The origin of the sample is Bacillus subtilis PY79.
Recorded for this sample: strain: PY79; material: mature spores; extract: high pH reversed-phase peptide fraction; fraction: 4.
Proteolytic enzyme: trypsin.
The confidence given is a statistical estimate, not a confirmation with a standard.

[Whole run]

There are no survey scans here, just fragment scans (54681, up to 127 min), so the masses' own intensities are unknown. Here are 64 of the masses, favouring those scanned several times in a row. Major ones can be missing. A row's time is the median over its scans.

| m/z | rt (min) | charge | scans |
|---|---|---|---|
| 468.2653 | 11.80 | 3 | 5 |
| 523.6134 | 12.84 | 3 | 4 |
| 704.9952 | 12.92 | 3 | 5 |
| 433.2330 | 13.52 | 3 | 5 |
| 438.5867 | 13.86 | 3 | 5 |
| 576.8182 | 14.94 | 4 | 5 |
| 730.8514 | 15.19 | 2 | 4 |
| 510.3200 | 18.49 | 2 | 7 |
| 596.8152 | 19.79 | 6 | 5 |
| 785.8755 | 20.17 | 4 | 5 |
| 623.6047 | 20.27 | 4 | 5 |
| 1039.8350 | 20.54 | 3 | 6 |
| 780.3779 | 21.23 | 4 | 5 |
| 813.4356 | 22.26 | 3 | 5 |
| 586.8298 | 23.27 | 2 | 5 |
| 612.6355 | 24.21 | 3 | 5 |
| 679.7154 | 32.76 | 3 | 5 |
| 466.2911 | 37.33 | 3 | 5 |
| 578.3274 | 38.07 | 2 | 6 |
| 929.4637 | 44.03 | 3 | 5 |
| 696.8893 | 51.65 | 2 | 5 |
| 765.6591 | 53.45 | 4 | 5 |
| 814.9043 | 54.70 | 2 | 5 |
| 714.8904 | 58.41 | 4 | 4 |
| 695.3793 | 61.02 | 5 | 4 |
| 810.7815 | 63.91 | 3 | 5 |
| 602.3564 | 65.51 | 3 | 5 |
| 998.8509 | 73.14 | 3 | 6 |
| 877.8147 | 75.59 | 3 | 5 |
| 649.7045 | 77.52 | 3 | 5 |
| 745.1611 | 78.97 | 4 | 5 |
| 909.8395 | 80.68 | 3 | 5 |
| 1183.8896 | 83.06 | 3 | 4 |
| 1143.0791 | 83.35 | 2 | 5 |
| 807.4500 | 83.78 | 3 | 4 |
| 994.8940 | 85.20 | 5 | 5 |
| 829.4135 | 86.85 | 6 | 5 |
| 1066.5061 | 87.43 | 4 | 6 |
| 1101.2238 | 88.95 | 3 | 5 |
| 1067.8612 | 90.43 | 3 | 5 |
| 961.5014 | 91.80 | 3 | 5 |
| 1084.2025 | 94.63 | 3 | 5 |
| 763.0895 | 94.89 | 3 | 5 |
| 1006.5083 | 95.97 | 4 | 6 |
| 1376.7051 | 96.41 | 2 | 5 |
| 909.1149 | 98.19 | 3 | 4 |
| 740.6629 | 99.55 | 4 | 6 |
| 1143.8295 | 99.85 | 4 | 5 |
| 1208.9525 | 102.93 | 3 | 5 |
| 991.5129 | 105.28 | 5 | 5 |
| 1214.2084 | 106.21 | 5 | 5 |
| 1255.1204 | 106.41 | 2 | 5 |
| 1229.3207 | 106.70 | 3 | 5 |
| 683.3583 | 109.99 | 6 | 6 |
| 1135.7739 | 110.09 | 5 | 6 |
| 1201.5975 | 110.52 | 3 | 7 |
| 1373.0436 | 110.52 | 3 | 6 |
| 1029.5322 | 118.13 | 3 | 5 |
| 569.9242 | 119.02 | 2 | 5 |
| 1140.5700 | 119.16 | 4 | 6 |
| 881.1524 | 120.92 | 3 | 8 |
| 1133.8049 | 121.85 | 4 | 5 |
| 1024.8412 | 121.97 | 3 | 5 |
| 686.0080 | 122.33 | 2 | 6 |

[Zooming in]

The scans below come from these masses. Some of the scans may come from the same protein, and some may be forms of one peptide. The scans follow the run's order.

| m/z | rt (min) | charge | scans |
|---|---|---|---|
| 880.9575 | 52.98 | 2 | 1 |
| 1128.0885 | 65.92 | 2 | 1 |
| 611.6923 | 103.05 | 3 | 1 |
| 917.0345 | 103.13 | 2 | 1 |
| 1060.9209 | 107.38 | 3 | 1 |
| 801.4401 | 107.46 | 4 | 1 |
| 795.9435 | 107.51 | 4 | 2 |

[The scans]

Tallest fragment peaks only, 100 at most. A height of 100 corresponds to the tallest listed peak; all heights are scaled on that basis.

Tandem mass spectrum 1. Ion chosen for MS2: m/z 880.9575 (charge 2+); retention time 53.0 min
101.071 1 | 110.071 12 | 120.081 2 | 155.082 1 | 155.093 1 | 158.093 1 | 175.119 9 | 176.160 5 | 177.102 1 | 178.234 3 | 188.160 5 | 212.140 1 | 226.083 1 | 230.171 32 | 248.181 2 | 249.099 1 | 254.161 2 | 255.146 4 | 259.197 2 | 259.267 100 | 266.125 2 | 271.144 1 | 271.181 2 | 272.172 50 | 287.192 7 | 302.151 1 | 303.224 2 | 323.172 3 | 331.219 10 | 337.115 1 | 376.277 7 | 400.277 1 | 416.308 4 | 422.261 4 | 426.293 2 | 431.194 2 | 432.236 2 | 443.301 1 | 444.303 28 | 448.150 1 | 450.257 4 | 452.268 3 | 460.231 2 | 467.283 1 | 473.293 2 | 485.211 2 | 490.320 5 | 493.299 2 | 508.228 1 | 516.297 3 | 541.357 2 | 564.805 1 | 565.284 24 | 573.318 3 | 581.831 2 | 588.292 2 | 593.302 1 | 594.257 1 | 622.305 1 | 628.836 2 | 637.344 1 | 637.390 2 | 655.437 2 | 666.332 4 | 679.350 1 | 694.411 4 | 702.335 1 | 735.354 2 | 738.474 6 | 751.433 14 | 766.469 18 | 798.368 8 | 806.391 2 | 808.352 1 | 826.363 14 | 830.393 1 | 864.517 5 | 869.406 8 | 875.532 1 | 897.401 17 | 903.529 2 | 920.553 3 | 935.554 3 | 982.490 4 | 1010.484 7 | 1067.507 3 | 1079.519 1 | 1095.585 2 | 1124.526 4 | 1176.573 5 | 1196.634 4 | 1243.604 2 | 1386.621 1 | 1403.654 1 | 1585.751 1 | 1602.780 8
Peaks accounted for:
imm F	120.08
whole tag	230.17
a1	259.20
b1	287.19
y1	376.28
a2	422.26
DTC(cam)A internal	448.15
b2	450.26
y2-NH3	473.29
y2	490.32
b3	565.28
y3	637.39
b4	666.33
y4	694.41
y5	751.43
a5	798.37
b5-H2O	808.35
b5	826.36
y6	864.52
a6	869.41
b6	897.40
y7	935.55
a7	982.49
b7	1010.48
b8	1067.51
y8	1095.59
b9	1124.53
y9	1196.63
Best candidate: (tmt)-GYDTC(cam)AIGGFNK(tmt)
P(correct): 0.99
Protein: Putative NAD(P)H nitroreductase YodC (yodC, P81102)

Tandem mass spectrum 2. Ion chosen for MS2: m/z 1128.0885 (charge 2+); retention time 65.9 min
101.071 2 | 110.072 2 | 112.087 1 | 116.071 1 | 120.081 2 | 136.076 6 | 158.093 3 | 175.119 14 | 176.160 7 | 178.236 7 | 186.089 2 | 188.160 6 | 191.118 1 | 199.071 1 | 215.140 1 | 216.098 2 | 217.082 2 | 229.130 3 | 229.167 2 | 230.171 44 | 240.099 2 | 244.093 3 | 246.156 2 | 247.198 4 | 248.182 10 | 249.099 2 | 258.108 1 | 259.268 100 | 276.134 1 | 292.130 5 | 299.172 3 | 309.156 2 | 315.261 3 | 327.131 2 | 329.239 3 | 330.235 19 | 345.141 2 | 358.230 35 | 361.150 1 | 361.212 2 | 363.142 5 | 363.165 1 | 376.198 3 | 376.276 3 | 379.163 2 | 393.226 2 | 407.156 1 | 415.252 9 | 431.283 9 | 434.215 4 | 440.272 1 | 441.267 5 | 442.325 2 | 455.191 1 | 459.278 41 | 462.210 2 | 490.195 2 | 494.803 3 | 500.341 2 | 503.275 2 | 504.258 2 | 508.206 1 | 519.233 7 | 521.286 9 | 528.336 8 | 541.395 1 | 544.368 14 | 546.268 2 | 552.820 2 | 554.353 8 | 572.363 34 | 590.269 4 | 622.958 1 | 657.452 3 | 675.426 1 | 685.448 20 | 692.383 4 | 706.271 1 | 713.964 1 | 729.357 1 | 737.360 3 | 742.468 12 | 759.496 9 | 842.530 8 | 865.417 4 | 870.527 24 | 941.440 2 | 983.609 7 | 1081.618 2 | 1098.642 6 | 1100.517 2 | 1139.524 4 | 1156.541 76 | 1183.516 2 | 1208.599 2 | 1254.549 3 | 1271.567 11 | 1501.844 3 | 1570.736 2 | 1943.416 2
Peaks accounted for:
imm Q	101.07
imm R-NH3	112.09
imm F	120.08
imm Y	136.08
y1-NH3	158.09
y1	175.12
GQ internal	186.09
SE-H2O internal	199.07
TL internal	215.14
QS internal	216.10
SE internal	217.08
y2-NH3	229.13
whole tag	230.17
EQ-H2O internal	240.10
N(deam)GA internal	244.09
y2	246.16
EQ internal	258.11
QF internal	276.13
YQ internal	292.13
LGQ internal	299.17
QSE-H2O internal	327.13
a1	330.24
QSE internal	345.14
b1	358.23
YQS-H2O internal	361.15
AYQ internal	363.17
y3-NH3	376.20
YQS internal	379.16
y3	393.23
N(deam)GAY internal	407.16
a2	431.28
b2-H2O	441.27
b2	459.28
y4-H2O	503.28
y4-NH3	504.26
YQSE internal	508.21
y4	521.29
a3	544.37
b3-H2O	554.35
b3	572.36
a4	657.45
b4	685.45
y6	737.36
b5	742.47
a6	842.53
y7	865.42
b6	870.53
b7	983.61
b8-NH3	1081.62
b8	1098.64
y10-NH3	1139.52
y10	1156.54
y11-NH3	1254.55
y11	1271.57
Best candidate: (tmt)-QTLLGQIN(deam)GAYQSEQFAR via the M+1 peak
P(correct): 0.90
Protein: Putative NAD(P)H nitroreductase YodC (yodC, P81102)

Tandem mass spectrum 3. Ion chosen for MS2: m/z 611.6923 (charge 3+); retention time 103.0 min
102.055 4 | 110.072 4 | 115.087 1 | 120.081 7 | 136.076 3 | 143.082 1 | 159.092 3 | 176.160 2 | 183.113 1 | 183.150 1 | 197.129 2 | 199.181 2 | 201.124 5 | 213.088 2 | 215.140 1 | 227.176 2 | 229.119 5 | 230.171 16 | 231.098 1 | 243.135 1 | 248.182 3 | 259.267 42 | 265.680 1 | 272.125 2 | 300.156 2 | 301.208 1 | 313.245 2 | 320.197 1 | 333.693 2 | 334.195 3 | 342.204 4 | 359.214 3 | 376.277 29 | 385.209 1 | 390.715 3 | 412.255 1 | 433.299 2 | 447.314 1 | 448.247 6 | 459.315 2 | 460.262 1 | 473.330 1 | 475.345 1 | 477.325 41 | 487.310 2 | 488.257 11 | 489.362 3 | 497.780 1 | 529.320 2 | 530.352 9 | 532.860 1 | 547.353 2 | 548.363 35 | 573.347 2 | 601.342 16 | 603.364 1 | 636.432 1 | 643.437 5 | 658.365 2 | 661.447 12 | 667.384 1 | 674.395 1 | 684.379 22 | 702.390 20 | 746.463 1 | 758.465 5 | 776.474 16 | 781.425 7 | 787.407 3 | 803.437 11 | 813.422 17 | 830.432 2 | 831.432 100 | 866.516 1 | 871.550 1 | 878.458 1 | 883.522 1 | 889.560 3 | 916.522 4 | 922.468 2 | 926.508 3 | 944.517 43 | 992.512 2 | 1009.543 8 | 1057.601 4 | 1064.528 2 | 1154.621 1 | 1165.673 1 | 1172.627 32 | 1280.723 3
Peaks accounted for:
imm E	102.06
LT-H2O internal	197.13
LL-CO internal	199.18
LD-CO internal	201.12
TE-H2O internal	213.09
LT internal	215.14
LL internal	227.18
LD internal	229.12
whole tag	230.17
TE internal	231.10
EL internal	243.14
y3-H2O++	265.68
DLA internal	300.16
LLD internal	342.20
b1	359.21
y1	376.28
y2-H2O	459.32
a2	460.26
y2	477.33
b2	488.26
y3-H2O	530.35
y3	548.36
a3	573.35
b3	601.34
y4-H2O	643.44
y4	661.45
a4	674.40
b4-H2O	684.38
b4	702.39
y5-H2O	758.47
y5	776.47
a5	803.44
b5-H2O	813.42
b5	831.43
y6-H2O	871.55
y6	889.56
a6	916.52
b6-H2O	926.51
b6	944.52
b7	1057.60
b8-H2O	1154.62
b8	1172.63
Best candidate: (tmt)-EELTELLDLATK(tmt)
P(correct): 0.99
Protein: Putative NAD(P)H nitroreductase YodC (yodC, P81102)

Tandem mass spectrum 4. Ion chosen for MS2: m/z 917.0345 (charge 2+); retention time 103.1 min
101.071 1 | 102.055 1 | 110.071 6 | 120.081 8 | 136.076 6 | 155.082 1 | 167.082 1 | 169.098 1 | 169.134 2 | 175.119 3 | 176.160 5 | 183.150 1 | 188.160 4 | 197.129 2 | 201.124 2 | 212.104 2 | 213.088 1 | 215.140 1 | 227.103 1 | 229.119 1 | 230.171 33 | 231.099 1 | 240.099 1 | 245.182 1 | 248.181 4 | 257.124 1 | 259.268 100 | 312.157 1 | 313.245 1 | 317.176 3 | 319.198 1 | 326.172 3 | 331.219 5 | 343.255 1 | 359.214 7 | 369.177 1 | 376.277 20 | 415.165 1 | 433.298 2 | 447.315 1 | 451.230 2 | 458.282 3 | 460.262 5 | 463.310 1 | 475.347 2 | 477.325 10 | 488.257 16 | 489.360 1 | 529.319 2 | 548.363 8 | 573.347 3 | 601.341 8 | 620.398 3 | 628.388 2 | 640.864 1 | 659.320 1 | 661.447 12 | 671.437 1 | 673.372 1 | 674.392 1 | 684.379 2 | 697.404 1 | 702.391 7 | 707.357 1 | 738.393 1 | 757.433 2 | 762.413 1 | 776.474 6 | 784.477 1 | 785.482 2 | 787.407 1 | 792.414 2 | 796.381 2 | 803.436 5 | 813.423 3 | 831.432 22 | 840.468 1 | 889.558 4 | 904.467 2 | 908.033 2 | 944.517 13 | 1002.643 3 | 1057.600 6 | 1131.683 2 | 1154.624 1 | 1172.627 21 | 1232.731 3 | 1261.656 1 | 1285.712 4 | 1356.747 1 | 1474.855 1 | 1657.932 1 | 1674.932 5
The same neutral mass as scan 3, at another charge and at about the same time. Recurring here: scan 3's b7, b8, y1, y2, y3, y4, y5 and y6.
Peaks accounted for:
imm E	102.06
LT-H2O internal	197.13
LD-CO internal	201.12
TE-H2O internal	213.09
LT internal	215.14
LD internal	229.12
whole tag	230.17
TE internal	231.10
a1	331.22
b1	359.21
y1	376.28
a2	460.26
y2	477.33
b2	488.26
y3	548.36
a3	573.35
b3	601.34
y4	661.45
a4	674.39
b4-H2O	684.38
b4	702.39
y5	776.47
a5	803.44
b5-H2O	813.42
b5	831.43
y6	889.56
prec-H2O++	908.03
b6	944.52
y7	1002.64
b7	1057.60
y8	1131.68
b8-H2O	1154.62
b8	1172.63
y9	1232.73
b9	1285.71
b10	1356.75
y11	1474.86
Best candidate: (tmt)-EELTELLDLATK(tmt)
P(correct): 0.99
Protein: Putative NAD(P)H nitroreductase YodC (yodC, P81102)

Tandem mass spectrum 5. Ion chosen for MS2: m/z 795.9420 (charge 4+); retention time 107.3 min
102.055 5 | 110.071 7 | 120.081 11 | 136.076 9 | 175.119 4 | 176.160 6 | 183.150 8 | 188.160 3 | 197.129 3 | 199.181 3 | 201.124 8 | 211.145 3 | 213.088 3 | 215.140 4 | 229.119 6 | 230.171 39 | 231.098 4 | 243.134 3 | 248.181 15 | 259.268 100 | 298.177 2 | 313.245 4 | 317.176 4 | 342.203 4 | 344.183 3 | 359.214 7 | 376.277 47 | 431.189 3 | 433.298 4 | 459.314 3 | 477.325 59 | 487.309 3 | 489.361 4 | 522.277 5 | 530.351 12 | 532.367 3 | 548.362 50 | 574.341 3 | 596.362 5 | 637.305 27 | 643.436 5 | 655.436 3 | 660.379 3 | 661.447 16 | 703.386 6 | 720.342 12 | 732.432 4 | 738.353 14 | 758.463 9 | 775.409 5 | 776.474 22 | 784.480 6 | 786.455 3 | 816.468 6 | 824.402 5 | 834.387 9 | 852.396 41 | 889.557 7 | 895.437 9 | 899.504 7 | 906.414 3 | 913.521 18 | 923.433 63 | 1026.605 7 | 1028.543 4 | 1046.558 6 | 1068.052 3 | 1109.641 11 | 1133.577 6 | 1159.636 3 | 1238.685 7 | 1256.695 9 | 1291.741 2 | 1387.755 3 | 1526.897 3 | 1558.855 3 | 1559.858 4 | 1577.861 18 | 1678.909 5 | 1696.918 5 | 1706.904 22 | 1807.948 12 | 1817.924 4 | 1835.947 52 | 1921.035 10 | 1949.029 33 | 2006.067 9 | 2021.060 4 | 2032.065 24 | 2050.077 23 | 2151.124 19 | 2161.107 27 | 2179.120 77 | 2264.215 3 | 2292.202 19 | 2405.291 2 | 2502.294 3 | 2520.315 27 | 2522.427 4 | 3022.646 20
Against scan 3, this peptide measures about 1347.68 Da heavier. The peaks in common include that scan's b1, y1, y2, y3, y4, y5 and y6. Shifted by that mass: that scan's b2 to 1835.95 (b12 here), b3 to 1949.03 (b13 here), b4 to 2050.08 (b14 here), b5 to 2179.12 (b15 here), b6 to 2292.20 (b16 here).
Peaks accounted for:
imm E	102.06
imm Y	136.08
PI-CO internal	183.15
LT-H2O internal	197.13
IS internal	201.12
PI internal	211.15
TE-H2O internal	213.09
LT internal	215.14
LD internal	229.12
whole tag	230.17
TE internal	231.10
EL internal	243.13
PIS internal	298.18
LLD internal	342.20
ELT internal	344.18
b1	359.21
y1	376.28
y2-H2O	459.31
y2	477.33
K(tmt)E internal	487.31
b2	522.28
y3-H2O	530.35
y3	548.36
SK(tmt)E internal	574.34
b3	637.31
y4-H2O	643.44
PISK(tmt) internal	655.44
y4	661.45
SK(tmt)EE internal	703.39
b4-H2O	720.34
b4	738.35
y5-H2O	758.46
y5	776.47
PISK(tmt)E internal	784.48
a5	824.40
b5-H2O	834.39
b5	852.40
y6	889.56
a6	895.44
b6-NH3	906.41
PISK(tmt)EE internal	913.52
b6	923.43
b8	1133.58
b10-H2O	1559.86
b10	1577.86
a11	1678.91
b11	1706.90
a12	1807.95
b12-H2O	1817.92
b12	1835.95
a13	1921.04
b13	1949.03
b14-H2O	2032.07
b14	2050.08
a15	2151.12
b15-H2O	2161.11
b15	2179.12
a16	2264.22
b16	2292.20
b17	2405.29
b18-H2O	2502.29
b18	2520.32
Best candidate: (tmt)-EYDTNAPISK(tmt)EELTELLDLATK(tmt)
P(correct): 0.99
Protein: Putative NAD(P)H nitroreductase YodC (yodC, P81102)

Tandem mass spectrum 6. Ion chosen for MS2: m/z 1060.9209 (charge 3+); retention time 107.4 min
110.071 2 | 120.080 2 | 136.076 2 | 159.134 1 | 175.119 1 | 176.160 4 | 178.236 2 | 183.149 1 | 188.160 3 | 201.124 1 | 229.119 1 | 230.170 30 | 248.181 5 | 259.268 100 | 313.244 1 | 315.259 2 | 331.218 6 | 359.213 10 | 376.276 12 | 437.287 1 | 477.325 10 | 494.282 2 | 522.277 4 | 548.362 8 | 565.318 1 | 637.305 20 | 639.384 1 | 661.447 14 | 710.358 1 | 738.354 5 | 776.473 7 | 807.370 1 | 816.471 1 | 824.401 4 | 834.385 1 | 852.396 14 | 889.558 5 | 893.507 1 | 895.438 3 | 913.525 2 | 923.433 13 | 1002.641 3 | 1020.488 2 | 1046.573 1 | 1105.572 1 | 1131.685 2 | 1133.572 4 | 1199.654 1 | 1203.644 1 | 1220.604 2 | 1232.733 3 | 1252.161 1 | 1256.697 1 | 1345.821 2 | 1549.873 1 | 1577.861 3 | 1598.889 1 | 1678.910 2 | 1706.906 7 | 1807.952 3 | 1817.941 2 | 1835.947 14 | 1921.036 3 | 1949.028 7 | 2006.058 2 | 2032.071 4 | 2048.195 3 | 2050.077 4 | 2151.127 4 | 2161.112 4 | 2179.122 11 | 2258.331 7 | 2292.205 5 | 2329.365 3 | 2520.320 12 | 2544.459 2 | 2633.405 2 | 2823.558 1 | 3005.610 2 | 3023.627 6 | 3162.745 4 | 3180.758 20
Same neutral mass as scan 5, in a different charge state and at about the same time. Recurring here: scan 5's b16, b18, y1, y2, y3, y4, y5 and y6.
Peaks accounted for:
imm Y	136.08
IS internal	201.12
LD internal	229.12
whole tag	230.17
a1	331.22
b1	359.21
y1	376.28
y2	477.33
a2	494.28
b2	522.28
y3	548.36
b3	637.31
y4	661.45
a4	710.36
b4	738.35
y5	776.47
a5	824.40
b5-H2O	834.39
b5	852.40
y6	889.56
a6	895.44
PISK(tmt)EE internal	913.53
b6	923.43
y7	1002.64
b7	1020.49
a8	1105.57
y8	1131.69
b8	1133.57
b9	1220.60
y9	1232.73
y10	1345.82
a10	1549.87
b10	1577.86
a11	1678.91
b11	1706.91
a12	1807.95
b12-H2O	1817.94
b12	1835.95
a13	1921.04
b13	1949.03
b14-H2O	2032.07
y14	2048.20
b14	2050.08
a15	2151.13
b15-H2O	2161.11
b15	2179.12
y16	2258.33
b16	2292.21
y17	2329.37
b18	2520.32
y19	2544.46
b19	2633.41
prec	3180.76
Best candidate: (tmt)-EYDTNAPISK(tmt)EELTELLDLATK(tmt)
P(correct): 0.99
Protein: Putative NAD(P)H nitroreductase YodC (yodC, P81102)

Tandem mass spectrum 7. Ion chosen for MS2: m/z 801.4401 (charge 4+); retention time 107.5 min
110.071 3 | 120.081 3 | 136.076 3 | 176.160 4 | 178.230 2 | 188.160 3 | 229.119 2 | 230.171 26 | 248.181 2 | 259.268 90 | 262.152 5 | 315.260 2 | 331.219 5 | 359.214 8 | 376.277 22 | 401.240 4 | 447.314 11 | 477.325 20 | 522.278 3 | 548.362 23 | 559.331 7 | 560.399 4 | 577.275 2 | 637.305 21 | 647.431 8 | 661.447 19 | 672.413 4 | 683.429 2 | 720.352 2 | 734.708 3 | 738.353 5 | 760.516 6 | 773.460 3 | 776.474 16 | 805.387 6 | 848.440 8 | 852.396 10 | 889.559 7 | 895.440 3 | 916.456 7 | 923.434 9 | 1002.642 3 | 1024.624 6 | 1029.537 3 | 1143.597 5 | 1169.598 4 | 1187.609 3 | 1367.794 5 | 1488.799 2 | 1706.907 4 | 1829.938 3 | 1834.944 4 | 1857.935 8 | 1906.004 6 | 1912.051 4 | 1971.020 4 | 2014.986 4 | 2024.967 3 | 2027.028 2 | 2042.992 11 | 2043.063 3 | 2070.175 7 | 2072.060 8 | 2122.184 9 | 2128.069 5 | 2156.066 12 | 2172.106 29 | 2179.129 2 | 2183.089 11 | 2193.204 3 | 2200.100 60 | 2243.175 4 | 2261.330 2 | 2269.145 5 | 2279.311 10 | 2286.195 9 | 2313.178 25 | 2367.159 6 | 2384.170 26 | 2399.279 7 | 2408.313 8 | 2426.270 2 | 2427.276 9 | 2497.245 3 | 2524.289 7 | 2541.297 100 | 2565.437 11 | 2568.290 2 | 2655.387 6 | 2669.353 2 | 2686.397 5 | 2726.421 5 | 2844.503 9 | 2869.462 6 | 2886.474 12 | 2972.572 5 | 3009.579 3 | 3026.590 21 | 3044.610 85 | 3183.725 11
Relative to scan 6, this peptide measures about 21.99 Da heavier. Recurring here: scan 6's b11, y1, y2, y3, y4, y5, y6 and y7. Shifted by that mass: that scan's b12 to 1857.94, b13 to 1971.02, b14 to 2072.06, b19 to 2655.39, y14 to 2070.18.
Peaks accounted for:
imm Y	136.08
whole tag	230.17
a1	331.22
b1	359.21
y1	376.28
y2	477.33
b2	522.28
y3	548.36
b3	637.31
y4	661.45
b4	738.35
y5	776.47
b5	852.40
y6	889.56
a6	895.44
b6	923.43
y7	1002.64
b11	1706.91
a12	1829.94
b12	1857.94
b13	1971.02
y14	2070.18
b14	2072.06
b15-H2O	2183.09
a17	2399.28
b17	2427.28
b18-H2O	2524.29
b19	2655.39
b20	2726.42
Best candidate: (tmt)-EYDTNAPISK(tmt)EELTELLDLATK(tmt), carrying a sodium ion in place of a proton (+21.982 Da) at an undetermined site
P(correct): 0.90
Protein: Putative NAD(P)H nitroreductase YodC (yodC, P81102)

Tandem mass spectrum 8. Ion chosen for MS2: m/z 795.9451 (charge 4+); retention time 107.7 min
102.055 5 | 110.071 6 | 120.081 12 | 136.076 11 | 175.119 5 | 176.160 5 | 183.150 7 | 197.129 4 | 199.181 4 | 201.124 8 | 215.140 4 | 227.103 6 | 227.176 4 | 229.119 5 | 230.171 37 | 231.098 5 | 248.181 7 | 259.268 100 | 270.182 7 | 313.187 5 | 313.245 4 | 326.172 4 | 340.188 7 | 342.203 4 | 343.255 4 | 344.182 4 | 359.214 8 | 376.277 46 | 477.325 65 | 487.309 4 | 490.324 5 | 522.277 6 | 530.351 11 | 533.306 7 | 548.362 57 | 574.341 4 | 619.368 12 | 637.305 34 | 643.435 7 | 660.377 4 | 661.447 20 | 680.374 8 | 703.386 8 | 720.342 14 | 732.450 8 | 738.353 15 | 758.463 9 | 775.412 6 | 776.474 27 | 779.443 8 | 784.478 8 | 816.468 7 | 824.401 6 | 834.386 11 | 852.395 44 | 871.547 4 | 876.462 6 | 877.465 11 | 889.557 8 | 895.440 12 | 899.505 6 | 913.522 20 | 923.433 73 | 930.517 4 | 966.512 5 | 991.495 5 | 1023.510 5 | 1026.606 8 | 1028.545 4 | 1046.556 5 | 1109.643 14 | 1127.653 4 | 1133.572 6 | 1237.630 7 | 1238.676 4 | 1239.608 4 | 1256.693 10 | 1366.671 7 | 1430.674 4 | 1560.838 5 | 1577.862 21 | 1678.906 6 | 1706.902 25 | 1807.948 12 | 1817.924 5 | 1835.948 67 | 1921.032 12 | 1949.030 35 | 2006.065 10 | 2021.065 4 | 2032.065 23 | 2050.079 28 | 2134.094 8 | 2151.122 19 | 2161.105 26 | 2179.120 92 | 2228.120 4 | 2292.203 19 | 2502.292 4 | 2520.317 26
Same neutral mass as scan 6, in a different charge state and at about the same time. Shared peaks include scan 6's b16, b18, y1, y2, y3, y4, y5 and y6.
Peaks accounted for:
imm E	102.06
imm Y	136.08
LT-H2O internal	197.13
LL-CO internal	199.18
IS internal	201.12
LT internal	215.14
LL internal	227.18
LD internal	229.12
whole tag	230.17
TE internal	231.10
ELT-H2O internal	326.17
LLD internal	342.20
ELT internal	344.18
b1	359.21
y1	376.28
y2	477.33
K(tmt)E internal	487.31
b2	522.28
y3-H2O	530.35
y3	548.36
SK(tmt)E internal	574.34
b3	637.31
y4-H2O	643.44
y4	661.45
SK(tmt)EE internal	703.39
b4-H2O	720.34
b4	738.35
y5-H2O	758.46
y5	776.47
PISK(tmt)E internal	784.48
a5	824.40
b5-H2O	834.39
b5	852.40
y6-H2O	871.55
y6	889.56
a6	895.44
PISK(tmt)EE internal	913.52
b6	923.43
b13-NH3++	966.51
b8	1133.57
b10-NH3	1560.84
b10	1577.86
a11	1678.91
b11	1706.90
a12	1807.95
b12-H2O	1817.92
b12	1835.95
a13	1921.03
b13	1949.03
b14-H2O	2032.07
b14	2050.08
a15	2151.12
b15-H2O	2161.11
b15	2179.12
b16	2292.20
b18-H2O	2502.29
b18	2520.32
Best candidate: (tmt)-EYDTNAPISK(tmt)EELTELLDLATK(tmt)
P(correct): 0.99
Protein: Putative NAD(P)H nitroreductase YodC (yodC, P81102)

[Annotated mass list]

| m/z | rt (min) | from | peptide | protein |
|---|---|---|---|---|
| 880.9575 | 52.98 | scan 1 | (tmt)-GYDTC(cam)AIGGFNK(tmt) | yodC |
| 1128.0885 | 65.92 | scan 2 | (tmt)-QTLLGQIN(deam)GAYQSEQFAR via the M+1 peak | yodC |
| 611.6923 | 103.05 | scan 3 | (tmt)-EELTELLDLATK(tmt) | yodC |
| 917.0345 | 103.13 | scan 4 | (tmt)-EELTELLDLATK(tmt) | yodC |
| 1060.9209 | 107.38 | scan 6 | (tmt)-EYDTNAPISK(tmt)EELTELLDLATK(tmt) | yodC |
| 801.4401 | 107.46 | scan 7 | (tmt)-EYDTNAPISK(tmt)EELTELLDLATK(tmt) + a sodium ion in place of a proton (+21.982 Da) (site open) | yodC |
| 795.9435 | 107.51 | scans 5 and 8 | (tmt)-EYDTNAPISK(tmt)EELTELLDLATK(tmt) | yodC |

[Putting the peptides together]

- Scans 1, 2, 3, 4, 5, 6, 7 and 8: 4 peptides of Putative NAD(P)H nitroreductase YodC (yodC, P81102). These scans cover residues 16-37, 109-126 and 148-159 of its 202 residues.